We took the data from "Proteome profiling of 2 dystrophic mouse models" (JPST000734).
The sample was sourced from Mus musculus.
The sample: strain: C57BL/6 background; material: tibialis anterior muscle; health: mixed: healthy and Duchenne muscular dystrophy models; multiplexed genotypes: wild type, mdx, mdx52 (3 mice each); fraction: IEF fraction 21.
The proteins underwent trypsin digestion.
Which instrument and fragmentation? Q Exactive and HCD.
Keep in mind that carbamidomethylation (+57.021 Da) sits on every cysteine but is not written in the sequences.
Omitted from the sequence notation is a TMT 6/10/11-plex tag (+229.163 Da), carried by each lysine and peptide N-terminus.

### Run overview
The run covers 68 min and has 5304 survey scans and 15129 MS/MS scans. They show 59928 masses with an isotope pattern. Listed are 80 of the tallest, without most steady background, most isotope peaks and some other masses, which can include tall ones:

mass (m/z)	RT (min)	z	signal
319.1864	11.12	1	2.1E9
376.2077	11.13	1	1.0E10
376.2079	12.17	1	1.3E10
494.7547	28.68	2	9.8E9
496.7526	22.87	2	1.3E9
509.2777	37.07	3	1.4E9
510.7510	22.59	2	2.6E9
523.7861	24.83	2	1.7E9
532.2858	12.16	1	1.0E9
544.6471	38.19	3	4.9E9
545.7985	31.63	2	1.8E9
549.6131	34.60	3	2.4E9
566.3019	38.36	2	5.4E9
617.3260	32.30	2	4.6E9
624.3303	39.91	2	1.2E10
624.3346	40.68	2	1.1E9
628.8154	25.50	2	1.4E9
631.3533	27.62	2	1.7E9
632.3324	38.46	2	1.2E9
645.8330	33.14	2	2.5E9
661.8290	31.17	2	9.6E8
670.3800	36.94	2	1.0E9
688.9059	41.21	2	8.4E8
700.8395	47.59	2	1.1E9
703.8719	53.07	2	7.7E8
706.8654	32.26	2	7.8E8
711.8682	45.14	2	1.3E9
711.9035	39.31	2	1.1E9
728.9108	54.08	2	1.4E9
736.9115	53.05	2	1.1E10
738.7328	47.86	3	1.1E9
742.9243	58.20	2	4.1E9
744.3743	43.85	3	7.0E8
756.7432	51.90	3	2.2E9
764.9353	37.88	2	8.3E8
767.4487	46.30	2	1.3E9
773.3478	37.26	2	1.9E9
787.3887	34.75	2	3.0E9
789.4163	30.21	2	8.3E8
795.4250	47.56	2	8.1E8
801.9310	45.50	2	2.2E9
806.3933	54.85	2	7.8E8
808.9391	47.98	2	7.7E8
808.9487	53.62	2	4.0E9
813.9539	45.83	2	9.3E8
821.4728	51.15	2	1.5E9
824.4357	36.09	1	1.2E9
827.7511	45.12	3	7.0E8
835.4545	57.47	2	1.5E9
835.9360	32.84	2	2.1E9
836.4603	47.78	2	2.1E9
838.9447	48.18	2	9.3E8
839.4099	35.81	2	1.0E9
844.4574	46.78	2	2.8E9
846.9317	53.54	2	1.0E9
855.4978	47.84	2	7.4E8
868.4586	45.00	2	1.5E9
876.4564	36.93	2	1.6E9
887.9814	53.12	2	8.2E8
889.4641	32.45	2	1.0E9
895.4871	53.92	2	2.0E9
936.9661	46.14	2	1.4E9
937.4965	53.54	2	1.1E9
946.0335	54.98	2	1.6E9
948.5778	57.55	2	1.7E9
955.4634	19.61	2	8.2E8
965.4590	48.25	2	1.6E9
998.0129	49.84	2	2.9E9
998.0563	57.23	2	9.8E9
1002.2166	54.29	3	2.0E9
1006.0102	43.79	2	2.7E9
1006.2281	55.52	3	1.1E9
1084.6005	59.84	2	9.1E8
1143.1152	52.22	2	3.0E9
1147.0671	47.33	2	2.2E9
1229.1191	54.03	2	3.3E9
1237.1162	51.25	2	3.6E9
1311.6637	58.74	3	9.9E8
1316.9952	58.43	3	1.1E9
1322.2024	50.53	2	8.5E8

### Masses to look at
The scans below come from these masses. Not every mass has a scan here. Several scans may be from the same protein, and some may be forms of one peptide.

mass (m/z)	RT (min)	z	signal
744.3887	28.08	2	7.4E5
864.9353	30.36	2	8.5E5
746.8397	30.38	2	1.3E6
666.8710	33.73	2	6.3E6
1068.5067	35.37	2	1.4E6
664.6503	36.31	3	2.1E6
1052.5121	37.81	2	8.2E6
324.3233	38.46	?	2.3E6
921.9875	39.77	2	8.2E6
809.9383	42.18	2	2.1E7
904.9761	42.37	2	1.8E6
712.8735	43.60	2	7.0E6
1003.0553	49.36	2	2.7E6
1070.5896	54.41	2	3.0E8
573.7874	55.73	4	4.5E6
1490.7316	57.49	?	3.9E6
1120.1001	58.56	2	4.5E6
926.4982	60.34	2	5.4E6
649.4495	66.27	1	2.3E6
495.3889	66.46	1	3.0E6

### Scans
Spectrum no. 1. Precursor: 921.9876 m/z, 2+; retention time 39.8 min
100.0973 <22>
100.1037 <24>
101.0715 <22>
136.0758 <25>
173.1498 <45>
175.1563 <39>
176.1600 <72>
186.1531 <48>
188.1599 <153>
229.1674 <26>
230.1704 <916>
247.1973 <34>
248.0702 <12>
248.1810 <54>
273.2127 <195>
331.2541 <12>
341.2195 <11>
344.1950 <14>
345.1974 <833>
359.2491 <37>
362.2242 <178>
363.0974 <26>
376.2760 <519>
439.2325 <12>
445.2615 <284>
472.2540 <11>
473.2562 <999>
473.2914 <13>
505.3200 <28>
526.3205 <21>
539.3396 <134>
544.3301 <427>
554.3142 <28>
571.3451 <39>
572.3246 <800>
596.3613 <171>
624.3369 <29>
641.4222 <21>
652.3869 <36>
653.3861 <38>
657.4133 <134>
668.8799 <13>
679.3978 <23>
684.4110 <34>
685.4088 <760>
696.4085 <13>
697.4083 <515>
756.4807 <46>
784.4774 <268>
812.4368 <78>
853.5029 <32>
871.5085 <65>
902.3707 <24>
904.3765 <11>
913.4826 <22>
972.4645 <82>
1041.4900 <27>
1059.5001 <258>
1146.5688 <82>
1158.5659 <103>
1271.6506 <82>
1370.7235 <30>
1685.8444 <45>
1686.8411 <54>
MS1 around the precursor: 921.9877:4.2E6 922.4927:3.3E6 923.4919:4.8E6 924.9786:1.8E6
Sequences that fit:
1. DQVLVSCDTGYK 0.99
Protein: Mannan-binding lectin serine protease 1 (Masp1, P98064)
Annotated peaks: y1 at 376.28, y2 at 539.34, y3 at 596.36, y4 at 697.41, y5 at 812.44, y6 at 972.46, y7 at 1059.50, y8 at 1158.57, y9 at 1271.65, y10 at 1370.72, b1 at 345.20, b2 at 473.26, b3 at 572.32, b4 at 685.41, b5 at 784.48, b6 at 871.51, b8 at 1146.57, y1-NH3 at 359.25, y4-H2O at 679.40, y7-H2O at 1041.49, b3-H2O at 554.31, b6-H2O at 853.50, a2 at 445.26, a3 at 544.33, a4 at 657.41, a5 at 756.48, parent-NH3^2 at 913.48, internal-SC at 248.07, internal-QVL at 341.22, internal-SCD at 363.10, immonium Q at 101.07, immonium Y at 136.08, whole tag at 230.17

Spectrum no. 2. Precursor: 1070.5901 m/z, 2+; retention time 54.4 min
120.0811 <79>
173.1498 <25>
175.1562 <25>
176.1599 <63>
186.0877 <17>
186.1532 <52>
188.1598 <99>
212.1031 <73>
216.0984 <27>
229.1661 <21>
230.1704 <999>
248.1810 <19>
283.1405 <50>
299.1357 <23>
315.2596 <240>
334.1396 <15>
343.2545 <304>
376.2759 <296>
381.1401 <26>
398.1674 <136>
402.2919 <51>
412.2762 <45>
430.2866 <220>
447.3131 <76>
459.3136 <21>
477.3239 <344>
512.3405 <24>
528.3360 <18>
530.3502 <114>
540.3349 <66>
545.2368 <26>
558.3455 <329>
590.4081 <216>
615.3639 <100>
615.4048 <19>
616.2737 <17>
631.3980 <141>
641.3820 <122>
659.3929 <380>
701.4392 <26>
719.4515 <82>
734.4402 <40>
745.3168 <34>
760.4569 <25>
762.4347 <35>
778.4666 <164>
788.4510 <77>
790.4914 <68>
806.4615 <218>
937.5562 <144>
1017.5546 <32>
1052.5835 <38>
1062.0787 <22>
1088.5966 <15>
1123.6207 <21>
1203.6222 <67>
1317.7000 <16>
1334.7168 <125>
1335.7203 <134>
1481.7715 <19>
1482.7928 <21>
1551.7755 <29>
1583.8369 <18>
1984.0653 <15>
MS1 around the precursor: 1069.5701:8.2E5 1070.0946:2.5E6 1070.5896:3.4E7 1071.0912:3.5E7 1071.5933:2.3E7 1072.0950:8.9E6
Sequences that fit:
1. LSQTFPNADFAEITK 0.99
Protein: Albumin (Alb, P07724)
Annotated peaks: y1 at 376.28, y2 at 477.32, y3 at 590.41, y4 at 719.45, y5 at 790.49, y6 at 937.56, y7 at 1052.58, y8 at 1123.62, y10 at 1334.72, b1 at 343.25, b2 at 430.29, b3 at 558.35, b4 at 659.39, b5 at 806.46, b7 at 1017.55, b8 at 1088.60, b9 at 1203.62, y2-H2O at 459.31, y4-H2O at 701.44, y10-NH3 at 1317.70, b2-H2O at 412.28, b3-H2O at 540.33, b4-H2O at 641.38, b5-H2O at 788.45, a1 at 315.26, a2 at 402.29, a3 at 530.35, a4 at 631.40, a5 at 778.47, parent-NH3^2 at 1062.08, internal-NA at 186.09, internal-PN at 212.10, internal-SQ at 216.10, internal-PNA at 283.14, internal-ADF at 334.14, internal-PNAD at 398.17, internal-PNADF at 545.24, internal-PNADFA at 616.27, immonium F at 120.08, whole tag at 230.17, y10 13C at 1335.72

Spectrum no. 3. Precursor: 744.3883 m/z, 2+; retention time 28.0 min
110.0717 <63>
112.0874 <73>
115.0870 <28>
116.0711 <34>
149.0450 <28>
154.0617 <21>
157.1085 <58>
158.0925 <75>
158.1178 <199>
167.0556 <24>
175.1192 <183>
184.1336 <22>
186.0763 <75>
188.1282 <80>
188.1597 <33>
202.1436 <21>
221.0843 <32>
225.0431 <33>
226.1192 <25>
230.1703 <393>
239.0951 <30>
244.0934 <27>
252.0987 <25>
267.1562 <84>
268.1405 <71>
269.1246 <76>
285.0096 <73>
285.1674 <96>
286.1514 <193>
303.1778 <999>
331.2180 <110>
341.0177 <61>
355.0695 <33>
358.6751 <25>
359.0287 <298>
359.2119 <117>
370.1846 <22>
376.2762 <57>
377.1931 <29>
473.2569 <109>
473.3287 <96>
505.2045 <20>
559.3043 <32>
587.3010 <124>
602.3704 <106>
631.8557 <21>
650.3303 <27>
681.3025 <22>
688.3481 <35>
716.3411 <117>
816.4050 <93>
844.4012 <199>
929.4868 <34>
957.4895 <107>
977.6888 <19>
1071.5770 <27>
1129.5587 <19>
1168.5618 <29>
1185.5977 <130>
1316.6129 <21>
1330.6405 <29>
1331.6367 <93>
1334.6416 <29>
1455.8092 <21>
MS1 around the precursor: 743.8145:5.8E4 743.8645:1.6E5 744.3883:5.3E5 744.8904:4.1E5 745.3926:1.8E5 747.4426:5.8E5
Sequences that fit:
1. ENNEQLLDQR 0.99
Protein: Transcription termination factor 2 (Ttf2, Q5NC05)
Annotated peaks: y1 at 175.12, y2 at 303.18, y9 at 1129.56, b1 at 359.21, b2 at 473.26, b3 at 587.30, b4 at 716.34, b5 at 844.40, b6 at 957.49, b8 at 1185.60, y1-H2O at 157.11, y1-NH3 at 158.09, y2-H2O at 285.17, y2-NH3 at 286.15, b8-NH3 at 1168.56, a1 at 331.22, a3 at 559.30, a4 at 688.35, a5 at 816.41, a6 at 929.49, internal-NE at 244.09, immonium R-NH3 at 112.09, whole tag at 230.17

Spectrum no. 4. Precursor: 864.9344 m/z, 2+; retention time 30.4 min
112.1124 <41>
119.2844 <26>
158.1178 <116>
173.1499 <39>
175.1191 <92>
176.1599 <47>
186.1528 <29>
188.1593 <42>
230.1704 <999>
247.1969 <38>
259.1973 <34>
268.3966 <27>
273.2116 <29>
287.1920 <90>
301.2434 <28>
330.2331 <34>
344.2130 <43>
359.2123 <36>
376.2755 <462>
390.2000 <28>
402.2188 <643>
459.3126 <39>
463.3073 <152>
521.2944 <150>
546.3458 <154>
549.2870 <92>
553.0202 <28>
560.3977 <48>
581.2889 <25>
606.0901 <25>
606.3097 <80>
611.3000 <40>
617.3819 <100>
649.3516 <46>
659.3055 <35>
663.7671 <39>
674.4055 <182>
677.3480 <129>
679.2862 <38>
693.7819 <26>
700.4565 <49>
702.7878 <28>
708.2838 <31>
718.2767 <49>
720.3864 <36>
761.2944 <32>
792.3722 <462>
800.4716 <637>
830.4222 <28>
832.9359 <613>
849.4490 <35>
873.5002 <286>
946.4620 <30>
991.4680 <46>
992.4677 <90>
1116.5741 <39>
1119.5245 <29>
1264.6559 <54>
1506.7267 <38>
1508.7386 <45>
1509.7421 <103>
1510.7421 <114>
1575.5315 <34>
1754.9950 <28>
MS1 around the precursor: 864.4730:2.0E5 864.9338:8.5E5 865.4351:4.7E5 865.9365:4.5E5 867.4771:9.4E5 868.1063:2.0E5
Sequences that fit:
1. GDFGADAQGAM[+15.9949]SK 0.99
Protein: Myoglobin (Mb, P04247)
Annotated peaks: y1 at 376.28, y2 at 463.31, b1 at 287.19, b2 at 402.22, b3 at 549.29, b4 at 606.31, b5 at 677.35, b6 at 792.37, b8 at 991.47, b10 at 1119.52, y3-CH4SO at 546.35, y4-CH4SO at 617.38, y5-CH4SO at 674.41, y5-H2O at 720.39, y7-CH4SO at 873.50, a1 at 259.20, a3 at 521.29, a5 at 649.35, parent-CH4SO^2 at 832.94, whole tag at 230.17

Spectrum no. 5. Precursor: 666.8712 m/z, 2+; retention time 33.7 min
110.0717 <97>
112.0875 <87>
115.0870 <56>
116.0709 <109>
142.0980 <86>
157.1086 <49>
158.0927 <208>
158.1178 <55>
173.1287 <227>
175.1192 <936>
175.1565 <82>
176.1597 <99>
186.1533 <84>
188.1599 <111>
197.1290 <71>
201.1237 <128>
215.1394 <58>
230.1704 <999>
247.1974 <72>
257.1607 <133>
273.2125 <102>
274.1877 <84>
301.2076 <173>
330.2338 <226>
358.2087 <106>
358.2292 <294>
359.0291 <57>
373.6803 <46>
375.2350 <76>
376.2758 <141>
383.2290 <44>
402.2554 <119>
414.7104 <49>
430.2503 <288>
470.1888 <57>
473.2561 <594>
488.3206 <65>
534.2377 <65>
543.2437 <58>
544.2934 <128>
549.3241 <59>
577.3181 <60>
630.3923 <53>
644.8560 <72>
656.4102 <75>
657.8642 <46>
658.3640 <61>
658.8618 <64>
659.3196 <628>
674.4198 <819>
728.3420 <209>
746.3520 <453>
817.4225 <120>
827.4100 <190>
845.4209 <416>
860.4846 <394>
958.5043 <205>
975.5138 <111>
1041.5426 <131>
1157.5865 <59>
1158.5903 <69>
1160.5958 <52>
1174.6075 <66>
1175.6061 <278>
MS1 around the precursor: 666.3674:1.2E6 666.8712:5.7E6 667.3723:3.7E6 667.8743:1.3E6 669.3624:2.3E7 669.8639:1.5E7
Sequences that fit:
1. QDADSVITVR 0.99
Protein: Golgi resident protein GCP60 (Acbd3, Q8BMP6)
Annotated peaks: y1 at 175.12, y2 at 274.19, y3 at 375.24, y4 at 488.32, y6 at 674.42, y8 at 860.48, y9 at 975.51, b1 at 358.23, b2 at 473.26, b3 at 544.29, b4 at 659.32, b5 at 746.35, b6 at 845.42, b7 at 958.50, y1-H2O at 157.11, y1-NH3 at 158.09, y2-NH3 at 257.16, y3-NH3 at 358.21, y6-H2O at 656.41, b5-H2O at 728.34, b6-H2O at 827.41, b8-H2O at 1041.54, a1 at 330.23, a6 at 817.42, parent-H2O^2 at 657.86, internal-TV-CO at 173.13, internal-IT-H2O at 197.13, internal-TV at 201.12, internal-IT at 215.14, immonium R-NH3 at 112.09, whole tag at 230.17, parent-H2O^2 13C at 658.36, parent-H2O^2 13C2 at 658.86

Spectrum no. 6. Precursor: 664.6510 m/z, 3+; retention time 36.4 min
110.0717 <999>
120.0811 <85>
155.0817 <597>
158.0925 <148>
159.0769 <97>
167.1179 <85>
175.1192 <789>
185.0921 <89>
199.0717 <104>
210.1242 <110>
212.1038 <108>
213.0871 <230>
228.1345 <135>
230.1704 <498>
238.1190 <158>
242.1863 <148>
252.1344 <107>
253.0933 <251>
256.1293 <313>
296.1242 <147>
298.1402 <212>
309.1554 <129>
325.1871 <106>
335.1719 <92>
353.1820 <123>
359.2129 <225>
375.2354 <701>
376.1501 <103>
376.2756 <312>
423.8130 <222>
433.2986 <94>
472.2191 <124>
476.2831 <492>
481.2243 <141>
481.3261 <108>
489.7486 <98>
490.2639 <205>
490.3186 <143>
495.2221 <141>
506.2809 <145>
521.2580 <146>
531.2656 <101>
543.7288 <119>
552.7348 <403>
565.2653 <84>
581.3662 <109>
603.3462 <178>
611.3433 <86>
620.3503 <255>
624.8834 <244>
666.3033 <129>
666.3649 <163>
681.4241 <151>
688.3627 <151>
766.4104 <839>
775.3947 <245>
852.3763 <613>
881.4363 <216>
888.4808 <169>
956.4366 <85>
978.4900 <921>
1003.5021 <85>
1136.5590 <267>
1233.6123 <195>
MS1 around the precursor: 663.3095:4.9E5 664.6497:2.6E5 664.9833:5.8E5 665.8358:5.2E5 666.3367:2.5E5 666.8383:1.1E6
Sequences that fit:
1. EFCADHDISPDTSLR 0.99
Protein: MKIAA3013 protein (Scaf11, Q6ZPE9)
Annotated peaks: y1 at 175.12, y3 at 375.24, y4 at 476.28, y6 at 688.36, y7 at 775.39, y8 at 888.48, y9 at 1003.50, b1 at 359.21, b2 at 506.28, b5 at 852.38, b6^2 at 495.22, b7^2 at 552.73, y1-NH3 at 158.09, b7-H2O^2 at 543.73, immonium H at 110.07, immonium F at 120.08, whole tag at 230.17

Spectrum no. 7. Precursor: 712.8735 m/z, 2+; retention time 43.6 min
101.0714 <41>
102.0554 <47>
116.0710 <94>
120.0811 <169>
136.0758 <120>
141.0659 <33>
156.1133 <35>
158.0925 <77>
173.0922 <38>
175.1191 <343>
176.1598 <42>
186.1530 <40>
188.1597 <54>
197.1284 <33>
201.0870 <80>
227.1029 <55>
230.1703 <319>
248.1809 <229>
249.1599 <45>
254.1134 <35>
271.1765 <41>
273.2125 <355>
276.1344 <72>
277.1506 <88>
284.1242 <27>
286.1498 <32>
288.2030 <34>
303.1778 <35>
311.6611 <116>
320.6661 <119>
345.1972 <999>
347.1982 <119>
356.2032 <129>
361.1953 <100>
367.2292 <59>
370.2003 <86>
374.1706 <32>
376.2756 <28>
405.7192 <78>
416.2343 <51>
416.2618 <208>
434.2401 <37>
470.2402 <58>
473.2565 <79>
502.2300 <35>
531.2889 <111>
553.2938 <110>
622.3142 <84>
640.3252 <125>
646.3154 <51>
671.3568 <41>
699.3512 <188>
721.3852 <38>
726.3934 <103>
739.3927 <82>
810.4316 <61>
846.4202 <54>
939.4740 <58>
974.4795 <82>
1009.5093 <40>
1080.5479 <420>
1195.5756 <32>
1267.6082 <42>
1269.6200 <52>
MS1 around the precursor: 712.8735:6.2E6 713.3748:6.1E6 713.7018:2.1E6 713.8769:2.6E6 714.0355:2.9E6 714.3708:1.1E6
Sequences that fit:
1. N[+0.9840]AGPEFQYIR 0.99
Protein: Collagen alpha-3(VI) chain (Col6a3, E9PWQ3)
Annotated peaks: y1 at 175.12, y2 at 288.20, y5 at 726.39, y8 at 1009.51, y9 at 1080.55, b1 at 345.20, b2 at 416.23, b3 at 473.26, b5 at 699.35, b6 at 846.42, b7 at 974.48, y1-NH3 at 158.09, y2-NH3 at 271.18, y3-NH3 at 434.24, a5 at 671.36, internal-PE at 227.10, internal-FQ at 276.13, internal-GPE at 284.12, internal-PEF at 374.17, internal-PEFQ at 502.23, immonium Q at 101.07, immonium E at 102.06, immonium F at 120.08, immonium Y at 136.08, whole tag at 230.17

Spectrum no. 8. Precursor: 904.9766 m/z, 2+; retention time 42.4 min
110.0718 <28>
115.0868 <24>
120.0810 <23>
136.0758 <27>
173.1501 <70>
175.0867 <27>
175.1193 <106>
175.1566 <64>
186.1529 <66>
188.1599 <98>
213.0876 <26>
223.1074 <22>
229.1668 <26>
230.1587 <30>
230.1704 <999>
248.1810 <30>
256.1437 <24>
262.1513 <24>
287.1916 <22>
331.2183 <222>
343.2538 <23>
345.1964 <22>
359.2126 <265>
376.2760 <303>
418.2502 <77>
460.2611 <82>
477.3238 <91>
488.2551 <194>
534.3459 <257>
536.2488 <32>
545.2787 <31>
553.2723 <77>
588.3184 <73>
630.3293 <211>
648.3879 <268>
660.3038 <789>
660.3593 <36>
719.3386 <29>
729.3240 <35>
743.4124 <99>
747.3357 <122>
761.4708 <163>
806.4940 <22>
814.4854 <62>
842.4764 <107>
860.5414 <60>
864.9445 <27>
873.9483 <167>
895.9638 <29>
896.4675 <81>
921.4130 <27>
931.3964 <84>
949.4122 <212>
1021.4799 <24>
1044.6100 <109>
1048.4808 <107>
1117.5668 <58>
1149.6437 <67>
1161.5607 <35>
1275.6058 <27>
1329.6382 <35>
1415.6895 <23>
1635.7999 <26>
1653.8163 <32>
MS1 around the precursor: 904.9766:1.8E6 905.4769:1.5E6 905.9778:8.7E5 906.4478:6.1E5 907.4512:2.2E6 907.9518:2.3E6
Sequences that fit:
1. EEGDSW[+15.9949]VLNGTK 0.90
Protein: Short-chain specific acyl-CoA dehydrogenase, mitochondrial (Acads, Q07417)
Annotated peaks: y1 at 376.28, y2 at 477.32, y3 at 534.35, y4 at 648.39, y5 at 761.47, y6 at 860.54, y8 at 1149.64, b1 at 359.21, b2 at 488.26, b3 at 545.28, b4 at 660.30, b5 at 747.34, b6 at 949.41, b7 at 1048.48, b8 at 1161.56, b9 at 1275.61, y7-H2O at 1044.61, b5-H2O at 729.32, b6-H2O at 931.40, a1 at 331.22, a2 at 460.26, a5 at 719.34, a6 at 921.41, parent-H2O^2 at 895.96, parent-NH3^2 at 896.47, whole tag at 230.17

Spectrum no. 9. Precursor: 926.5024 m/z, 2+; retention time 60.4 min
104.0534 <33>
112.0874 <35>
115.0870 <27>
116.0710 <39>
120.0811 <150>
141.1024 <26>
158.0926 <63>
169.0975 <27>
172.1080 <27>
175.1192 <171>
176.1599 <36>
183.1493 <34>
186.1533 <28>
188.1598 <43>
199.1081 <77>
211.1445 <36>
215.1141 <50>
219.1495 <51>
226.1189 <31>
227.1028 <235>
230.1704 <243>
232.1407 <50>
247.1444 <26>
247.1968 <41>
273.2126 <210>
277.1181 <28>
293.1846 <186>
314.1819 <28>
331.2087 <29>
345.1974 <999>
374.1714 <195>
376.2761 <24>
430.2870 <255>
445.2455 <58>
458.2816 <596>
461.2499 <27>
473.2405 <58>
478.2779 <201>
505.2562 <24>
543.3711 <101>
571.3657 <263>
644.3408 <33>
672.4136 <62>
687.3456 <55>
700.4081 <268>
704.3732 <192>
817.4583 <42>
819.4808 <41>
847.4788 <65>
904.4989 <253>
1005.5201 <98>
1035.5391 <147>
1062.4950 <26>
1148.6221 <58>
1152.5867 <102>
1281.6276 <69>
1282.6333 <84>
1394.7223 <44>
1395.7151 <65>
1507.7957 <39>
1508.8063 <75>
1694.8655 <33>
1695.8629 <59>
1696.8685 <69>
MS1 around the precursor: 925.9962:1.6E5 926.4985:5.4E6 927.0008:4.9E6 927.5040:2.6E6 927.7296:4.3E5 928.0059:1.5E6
Sequences that fit:
1. DLIEFGMIPEFVGR 0.99
Protein: ATP-dependent clpX-like chaperone, mitochondrial (Clpx, Q9JHS4)
Annotated peaks: y1 at 175.12, y2 at 232.14, y3 at 331.21, y4 at 478.28, y6 at 704.37, y7 at 817.46, y9 at 1005.52, y10 at 1152.59, y11 at 1281.63, y12 at 1394.72, y13 at 1507.80, b1 at 345.20, b2 at 458.28, b3 at 571.37, b4 at 700.41, b5 at 847.48, b6 at 904.50, b7 at 1035.54, b8 at 1148.62, y1-NH3 at 158.09, y2-NH3 at 215.11, y3-NH3 at 314.18, y4-NH3 at 461.25, y6-NH3 at 687.35, a2 at 430.29, a3 at 543.37, a4 at 672.41, a5 at 819.48, internal-IP-CO at 183.15, internal-PE-CO at 199.11, internal-IP at 211.14, internal-FV-CO at 219.15, internal-PE at 227.10, internal-FV at 247.14, internal-EF at 277.12, internal-PEF at 374.17, internal-PEFV at 473.24, immonium M at 104.05, immonium R-NH3 at 112.09, immonium F at 120.08, whole tag at 230.17, y11 13C at 1282.63, y12 13C at 1395.72

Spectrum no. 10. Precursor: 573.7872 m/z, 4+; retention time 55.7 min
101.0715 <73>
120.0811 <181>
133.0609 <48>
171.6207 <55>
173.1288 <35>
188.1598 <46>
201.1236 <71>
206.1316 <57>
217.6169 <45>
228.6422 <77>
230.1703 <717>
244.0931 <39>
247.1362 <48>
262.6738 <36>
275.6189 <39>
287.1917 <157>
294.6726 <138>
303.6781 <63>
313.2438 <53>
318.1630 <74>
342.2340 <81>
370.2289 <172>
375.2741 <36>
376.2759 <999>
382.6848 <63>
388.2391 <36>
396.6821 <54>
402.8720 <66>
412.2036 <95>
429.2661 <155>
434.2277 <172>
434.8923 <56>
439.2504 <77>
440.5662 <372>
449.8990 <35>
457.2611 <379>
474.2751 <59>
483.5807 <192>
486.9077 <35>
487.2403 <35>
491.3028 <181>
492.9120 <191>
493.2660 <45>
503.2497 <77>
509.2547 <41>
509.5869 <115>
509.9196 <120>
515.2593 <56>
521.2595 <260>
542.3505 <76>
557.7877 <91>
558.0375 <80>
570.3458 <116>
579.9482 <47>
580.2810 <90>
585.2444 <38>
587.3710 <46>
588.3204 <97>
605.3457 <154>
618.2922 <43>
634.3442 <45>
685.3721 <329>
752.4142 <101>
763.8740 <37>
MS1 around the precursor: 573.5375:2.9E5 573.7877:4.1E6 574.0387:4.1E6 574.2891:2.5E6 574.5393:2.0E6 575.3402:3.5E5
Sequences that fit:
1. GM[+15.9949]SIDQALAQLEFNDK and a calcium ion in place of two protons (+37.947 Da), position not fixed by the fragments 0.90
Protein: Large ribosomal subunit protein uL22m (Mrpl22, Q8BU88)
Annotated peaks: y1 at 376.28, y2 at 491.30, y3 at 605.35, y4 at 752.41, b1 at 287.19, b2 at 434.23, b3 at 521.26, b4 at 634.34, y2-NH3 at 474.28, y3-NH3 at 588.32, y11-NH3^2 at 763.87, b2-CH4SO at 370.23, b3-CH4SO at 457.26, b3-H2O at 503.25, b4-CH4SO at 570.35, b5-CH4SO at 685.37, a3 at 493.27, parent-CH4SO^4 at 557.79, immonium Q at 101.07, immonium F at 120.08, whole tag at 230.17, parent-CH4SO^4 13C at 558.04

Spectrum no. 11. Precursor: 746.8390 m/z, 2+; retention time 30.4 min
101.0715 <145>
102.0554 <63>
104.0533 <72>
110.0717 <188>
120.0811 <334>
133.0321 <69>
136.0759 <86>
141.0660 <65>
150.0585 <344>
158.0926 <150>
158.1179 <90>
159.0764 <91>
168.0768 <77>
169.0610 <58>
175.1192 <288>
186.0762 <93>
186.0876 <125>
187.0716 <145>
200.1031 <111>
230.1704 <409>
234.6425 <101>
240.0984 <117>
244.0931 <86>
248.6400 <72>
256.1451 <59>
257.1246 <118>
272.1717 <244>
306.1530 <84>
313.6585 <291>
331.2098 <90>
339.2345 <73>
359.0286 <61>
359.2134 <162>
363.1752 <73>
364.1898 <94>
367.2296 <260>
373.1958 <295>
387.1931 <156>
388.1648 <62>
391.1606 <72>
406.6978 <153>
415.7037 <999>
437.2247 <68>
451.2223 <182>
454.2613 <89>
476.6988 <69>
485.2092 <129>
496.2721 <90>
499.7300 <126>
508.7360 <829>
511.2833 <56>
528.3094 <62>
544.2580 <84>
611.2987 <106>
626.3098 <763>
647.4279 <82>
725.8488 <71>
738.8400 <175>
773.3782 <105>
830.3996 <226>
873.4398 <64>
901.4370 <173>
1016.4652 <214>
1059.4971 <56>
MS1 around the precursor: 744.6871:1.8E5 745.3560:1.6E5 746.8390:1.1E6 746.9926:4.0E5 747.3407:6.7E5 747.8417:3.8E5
Sequences that fit:
1. HSGDFGADAQGAM 0.99
Protein: Myoglobin (Mb, P04247)
Annotated peaks: y1 at 150.06, b1 at 367.23, b2 at 454.26, b3 at 511.28, b4 at 626.31, b5 at 773.38, b6 at 830.40, b6^2 at 415.70, b7 at 901.44, b7^2 at 451.22, b8 at 1016.47, b8^2 at 508.74, b9^2 at 544.26, y4-H2O at 388.16, b6-H2O^2 at 406.70, b8-H2O^2 at 499.73, a1 at 339.23, a7 at 873.44, internal-QG-CO at 158.09, internal-AD-CO at 159.08, internal-QG at 186.09, internal-AD at 187.07, internal-AQ at 200.10, internal-GAD at 244.09, internal-AQG at 257.12, internal-DFGA at 391.16, immonium Q at 101.07, immonium M at 104.05, immonium H at 110.07, immonium F at 120.08, whole tag at 230.17

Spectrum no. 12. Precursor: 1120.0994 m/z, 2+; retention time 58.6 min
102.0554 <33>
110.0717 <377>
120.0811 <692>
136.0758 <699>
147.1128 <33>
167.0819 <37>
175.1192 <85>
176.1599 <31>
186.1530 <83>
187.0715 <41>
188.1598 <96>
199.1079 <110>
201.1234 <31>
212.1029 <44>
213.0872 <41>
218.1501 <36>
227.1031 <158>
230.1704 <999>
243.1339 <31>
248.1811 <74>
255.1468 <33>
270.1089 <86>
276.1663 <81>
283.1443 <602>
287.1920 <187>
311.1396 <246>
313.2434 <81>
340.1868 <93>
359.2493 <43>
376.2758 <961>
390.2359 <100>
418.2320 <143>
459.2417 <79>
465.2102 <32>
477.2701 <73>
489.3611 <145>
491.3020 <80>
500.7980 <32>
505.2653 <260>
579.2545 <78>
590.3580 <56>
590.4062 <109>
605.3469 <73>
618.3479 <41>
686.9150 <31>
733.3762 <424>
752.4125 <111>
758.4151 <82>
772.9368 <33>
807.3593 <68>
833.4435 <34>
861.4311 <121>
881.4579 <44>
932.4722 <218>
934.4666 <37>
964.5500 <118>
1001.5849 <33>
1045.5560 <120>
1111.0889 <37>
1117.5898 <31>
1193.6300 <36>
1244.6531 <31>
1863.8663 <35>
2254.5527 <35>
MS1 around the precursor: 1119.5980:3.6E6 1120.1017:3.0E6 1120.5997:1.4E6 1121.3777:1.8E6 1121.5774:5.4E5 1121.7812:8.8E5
Sequences that fit:
1. GMSIDQALAQLEFNDK at M+1 0.99
Protein: Large ribosomal subunit protein uL22m (Mrpl22, Q8BU88)
Annotated peaks: y1 at 376.28, y2 at 491.30, y3 at 605.35, y4 at 752.41, y5 at 881.46, y8 at 1193.63, b1 at 287.19, b2 at 418.23, b3 at 505.27, b4 at 618.35, b5 at 733.38, b6 at 861.43, b7 at 932.47, b8 at 1045.56, b10 at 1244.65, y1-NH3 at 359.25, a2 at 390.24, a3 at 477.27, a4 at 590.36, a6 at 833.44, parent-NH3^2 at 1111.09, internal-SI at 201.12, internal-LE at 243.13, immonium E at 102.06, immonium F at 120.08, whole tag at 230.17

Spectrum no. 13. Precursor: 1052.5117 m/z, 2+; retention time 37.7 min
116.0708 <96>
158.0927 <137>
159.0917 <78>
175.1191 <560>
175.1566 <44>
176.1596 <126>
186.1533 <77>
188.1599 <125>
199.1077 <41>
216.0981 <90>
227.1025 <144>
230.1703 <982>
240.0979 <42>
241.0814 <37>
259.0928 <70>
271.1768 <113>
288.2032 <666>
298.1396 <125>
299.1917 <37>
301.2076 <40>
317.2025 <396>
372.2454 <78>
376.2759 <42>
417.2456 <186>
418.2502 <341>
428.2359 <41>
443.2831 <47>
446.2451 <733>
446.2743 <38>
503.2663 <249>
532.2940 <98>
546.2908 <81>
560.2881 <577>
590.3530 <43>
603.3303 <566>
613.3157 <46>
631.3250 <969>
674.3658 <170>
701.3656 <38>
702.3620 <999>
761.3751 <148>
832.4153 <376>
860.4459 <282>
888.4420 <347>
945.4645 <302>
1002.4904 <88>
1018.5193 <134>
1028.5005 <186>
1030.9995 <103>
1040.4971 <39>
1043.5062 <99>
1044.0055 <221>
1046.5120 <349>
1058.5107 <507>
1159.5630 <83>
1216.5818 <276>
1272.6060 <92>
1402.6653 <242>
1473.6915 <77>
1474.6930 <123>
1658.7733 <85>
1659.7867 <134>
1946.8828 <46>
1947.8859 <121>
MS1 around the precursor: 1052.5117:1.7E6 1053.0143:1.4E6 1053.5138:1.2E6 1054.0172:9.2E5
Sequences that fit:
1. SEGGAAWGTPEASQEELR 0.99
Protein: Striated muscle-specific serine/threonine-protein kinase (Speg, Q62407)
Annotated peaks: y1 at 175.12, y2 at 288.20, y3 at 417.25, y4 at 546.29, y6 at 761.38, y7 at 832.42, y9 at 1058.51, y10 at 1159.56, y11 at 1216.58, y12 at 1402.67, y13 at 1473.69, y16 at 1658.77, b1 at 317.20, b2 at 446.25, b3 at 503.27, b4 at 560.29, b5 at 631.33, b6 at 702.36, b7 at 888.44, b8 at 945.46, b9 at 1046.51, b11 at 1272.61, y1-NH3 at 158.09, y2-NH3 at 271.18, y9-H2O at 1040.50, b2-H2O at 428.24, b5-H2O at 613.32, b9-H2O at 1028.50, a2 at 418.25, a4 at 532.29, a5 at 603.33, a6 at 674.37, a7 at 860.45, a9 at 1018.52, parent-H2O^2 at 1043.51, parent-NH3^2 at 1044.01, internal-TP at 199.11, internal-SQ at 216.10, internal-PE at 227.10, internal-EE-H2O at 241.08, internal-EE at 259.09, internal-PEA at 298.14, immonium W at 159.09, whole tag at 230.17, y13 13C at 1474.69, y16 13C at 1659.79

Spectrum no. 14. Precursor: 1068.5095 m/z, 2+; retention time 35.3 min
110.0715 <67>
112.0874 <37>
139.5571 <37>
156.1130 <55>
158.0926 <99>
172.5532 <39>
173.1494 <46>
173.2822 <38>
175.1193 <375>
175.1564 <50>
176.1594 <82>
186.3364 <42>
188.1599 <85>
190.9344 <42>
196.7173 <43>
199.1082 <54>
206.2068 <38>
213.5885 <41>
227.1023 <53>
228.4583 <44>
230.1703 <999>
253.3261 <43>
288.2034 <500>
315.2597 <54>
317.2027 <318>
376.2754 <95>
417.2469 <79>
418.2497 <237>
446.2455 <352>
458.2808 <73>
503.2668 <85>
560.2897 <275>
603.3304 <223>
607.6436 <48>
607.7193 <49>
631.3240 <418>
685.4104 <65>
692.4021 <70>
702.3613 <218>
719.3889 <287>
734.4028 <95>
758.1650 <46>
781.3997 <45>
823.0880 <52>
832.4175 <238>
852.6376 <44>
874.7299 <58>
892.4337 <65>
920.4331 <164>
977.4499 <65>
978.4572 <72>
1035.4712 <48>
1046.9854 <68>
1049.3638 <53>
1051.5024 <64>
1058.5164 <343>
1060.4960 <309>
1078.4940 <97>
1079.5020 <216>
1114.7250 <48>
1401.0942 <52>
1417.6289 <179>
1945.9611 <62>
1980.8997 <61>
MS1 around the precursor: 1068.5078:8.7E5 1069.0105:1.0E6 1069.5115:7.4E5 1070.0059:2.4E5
Relative to scan 13, this peptide measures about 32.00 Da heavier. Recurring here: that scan's b4, b5, b6, y1, y2, y3, y7 and y9. Moved by the same mass: that scan's b7 to 920.43, b8 to 977.45, b9 to 1078.49.
Sequences that fit:
1. SEGGAAW[+31.9898]GTPEASQEELR 0.90
Protein: Striated muscle-specific serine/threonine-protein kinase (Speg, Q62407)
Annotated peaks: y1 at 175.12, y2 at 288.20, y3 at 417.25, y7 at 832.42, y9 at 1058.52, b1 at 317.20, b2 at 446.25, b3 at 503.27, b4 at 560.29, b5 at 631.32, b6 at 702.36, b7 at 920.43, b8 at 977.45, b9 at 1078.49, y1-NH3 at 158.09, y12-NH3 at 1417.63, b9-H2O at 1060.50, a2 at 418.25, a5 at 603.33, a7 at 892.43, internal-TP at 199.11, internal-PE at 227.10, immonium R-NH3 at 112.09, whole tag at 230.17, b8 13C at 978.46

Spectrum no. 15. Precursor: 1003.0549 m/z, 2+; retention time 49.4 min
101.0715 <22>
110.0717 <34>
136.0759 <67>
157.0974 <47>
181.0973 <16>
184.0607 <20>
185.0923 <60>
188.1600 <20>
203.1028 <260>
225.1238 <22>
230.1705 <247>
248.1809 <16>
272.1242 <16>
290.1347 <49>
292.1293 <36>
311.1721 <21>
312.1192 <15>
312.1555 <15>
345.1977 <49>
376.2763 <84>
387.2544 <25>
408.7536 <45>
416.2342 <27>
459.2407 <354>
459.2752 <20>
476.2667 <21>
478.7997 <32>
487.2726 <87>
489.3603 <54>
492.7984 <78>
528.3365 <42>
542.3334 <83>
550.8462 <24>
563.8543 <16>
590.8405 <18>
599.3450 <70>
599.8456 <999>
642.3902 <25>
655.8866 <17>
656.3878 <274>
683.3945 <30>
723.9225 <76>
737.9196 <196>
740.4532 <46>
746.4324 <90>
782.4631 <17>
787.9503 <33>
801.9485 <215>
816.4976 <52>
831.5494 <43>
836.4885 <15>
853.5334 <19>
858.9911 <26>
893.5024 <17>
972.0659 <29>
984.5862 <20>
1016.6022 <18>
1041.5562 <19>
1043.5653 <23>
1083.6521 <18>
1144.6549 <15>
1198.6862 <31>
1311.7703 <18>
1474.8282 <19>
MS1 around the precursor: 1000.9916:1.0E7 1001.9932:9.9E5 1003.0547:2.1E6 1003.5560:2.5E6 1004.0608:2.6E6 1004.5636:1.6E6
Sequences that fit:
1. GGDKPAVDLYQLSPS 0.99
Protein: Phosphorylase b kinase regulatory subunit beta (Phkb, Q7TSH2)
Annotated peaks: y2 at 203.10, y3 at 290.13, b3 at 459.24, b4 at 816.50, b6 at 984.59, b7 at 1083.65, b7^2 at 542.33, b8 at 1198.69, b8^2 at 599.85, b9 at 1311.77, b9^2 at 656.39, b10 at 1474.83, b10^2 at 737.92, b11^2 at 801.95, y2-H2O at 185.09, y3-H2O at 272.12, b8-H2O^2 at 590.84, internal-YQ at 292.13, immonium Q at 101.07, immonium Y at 136.08, whole tag at 230.17

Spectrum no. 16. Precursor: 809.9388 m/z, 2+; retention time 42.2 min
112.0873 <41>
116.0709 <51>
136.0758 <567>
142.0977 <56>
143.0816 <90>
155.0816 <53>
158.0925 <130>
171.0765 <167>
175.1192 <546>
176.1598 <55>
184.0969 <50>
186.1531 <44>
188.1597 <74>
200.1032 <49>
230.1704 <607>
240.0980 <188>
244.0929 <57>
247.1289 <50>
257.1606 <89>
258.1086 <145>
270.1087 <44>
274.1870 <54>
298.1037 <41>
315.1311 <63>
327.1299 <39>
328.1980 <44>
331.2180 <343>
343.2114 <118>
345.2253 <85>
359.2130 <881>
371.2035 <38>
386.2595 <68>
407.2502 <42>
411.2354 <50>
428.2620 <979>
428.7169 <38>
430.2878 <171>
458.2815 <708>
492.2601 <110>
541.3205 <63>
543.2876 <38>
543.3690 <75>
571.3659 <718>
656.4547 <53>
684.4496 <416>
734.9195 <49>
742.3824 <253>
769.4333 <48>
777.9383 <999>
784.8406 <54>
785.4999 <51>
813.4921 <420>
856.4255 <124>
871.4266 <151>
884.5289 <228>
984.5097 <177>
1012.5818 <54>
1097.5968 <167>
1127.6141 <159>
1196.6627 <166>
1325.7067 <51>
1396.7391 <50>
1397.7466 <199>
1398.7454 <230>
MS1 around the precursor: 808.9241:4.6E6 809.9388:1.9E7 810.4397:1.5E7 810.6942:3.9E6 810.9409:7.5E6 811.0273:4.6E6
Sequences that fit:
1. EVLLEAQDM[+15.9949]AVR 0.99
Protein: Large ribosomal subunit protein uL22m (Mrpl22, Q8BU88)
Annotated peaks: y1 at 175.12, y2 at 274.19, y3 at 345.23, y4 at 492.26, b1 at 359.21, b2 at 458.28, b3 at 571.37, b4 at 684.45, b5 at 813.49, b6 at 884.53, b7 at 1012.58, b8 at 1127.61, y1-NH3 at 158.09, y2-NH3 at 257.16, y3-NH3 at 328.20, y4-CH4SO at 428.26, y5-CH4SO at 543.29, y7-CH4SO at 742.38, y8-CH4SO at 871.43, y9-CH4SO at 984.51, y10-CH4SO at 1097.60, y11-CH4SO at 1196.66, a1 at 331.22, a2 at 430.29, a3 at 543.37, a4 at 656.45, a5 at 785.50, parent-CH4SO^2 at 777.94, internal-AQ at 200.10, internal-QD at 244.09, internal-AQD at 315.13, immonium R-NH3 at 112.09, whole tag at 230.17

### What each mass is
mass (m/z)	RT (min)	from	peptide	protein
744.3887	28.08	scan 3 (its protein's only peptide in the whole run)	ENNEQLLDQR	Ttf2 (rests on one peptide)
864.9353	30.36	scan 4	GDFGADAQGAM[+15.9949]SK	Mb
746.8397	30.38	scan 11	HSGDFGADAQGAM	Mb
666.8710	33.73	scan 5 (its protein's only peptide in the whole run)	QDADSVITVR	Acbd3 (rests on one peptide)
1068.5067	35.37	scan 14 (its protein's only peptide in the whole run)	SEGGAAW[+31.9898]GTPEASQEELR	Speg (rests on one peptide)
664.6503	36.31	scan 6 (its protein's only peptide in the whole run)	EFCADHDISPDTSLR	Scaf11 (rests on one peptide)
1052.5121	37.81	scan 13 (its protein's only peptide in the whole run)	SEGGAAWGTPEASQEELR	Speg (rests on one peptide)
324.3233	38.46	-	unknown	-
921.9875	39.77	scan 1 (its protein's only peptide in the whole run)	DQVLVSCDTGYK	Masp1 (rests on one peptide)
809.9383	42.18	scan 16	EVLLEAQDM[+15.9949]AVR	Mrpl22
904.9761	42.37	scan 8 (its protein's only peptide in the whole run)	EEGDSW[+15.9949]VLNGTK	Acads (rests on one peptide)
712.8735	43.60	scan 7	N[+0.9840]AGPEFQYIR	Col6a3
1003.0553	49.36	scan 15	GGDKPAVDLYQLSPS	Phkb
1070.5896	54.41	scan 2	LSQTFPNADFAEITK	Alb
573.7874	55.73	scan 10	GM[+15.9949]SIDQALAQLEFNDK plus a calcium ion in place of two protons (+37.947 Da), site not determined	Mrpl22
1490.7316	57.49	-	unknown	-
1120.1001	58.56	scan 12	GMSIDQALAQLEFNDK at M+1	Mrpl22
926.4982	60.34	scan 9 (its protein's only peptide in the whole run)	DLIEFGMIPEFVGR	Clpx (rests on one peptide)
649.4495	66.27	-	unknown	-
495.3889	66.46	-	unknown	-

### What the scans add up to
- Scans 4 and 11: 2 peptides of Myoglobin (Mb, P04247). These scans cover residues 120-134 of its 154 residues.
- Scans 10, 12 and 16: 2 peptides of Large ribosomal subunit protein uL22m (Mrpl22, Q8BU88). These scans cover residues 90-105 and 113-124 of its 206 residues.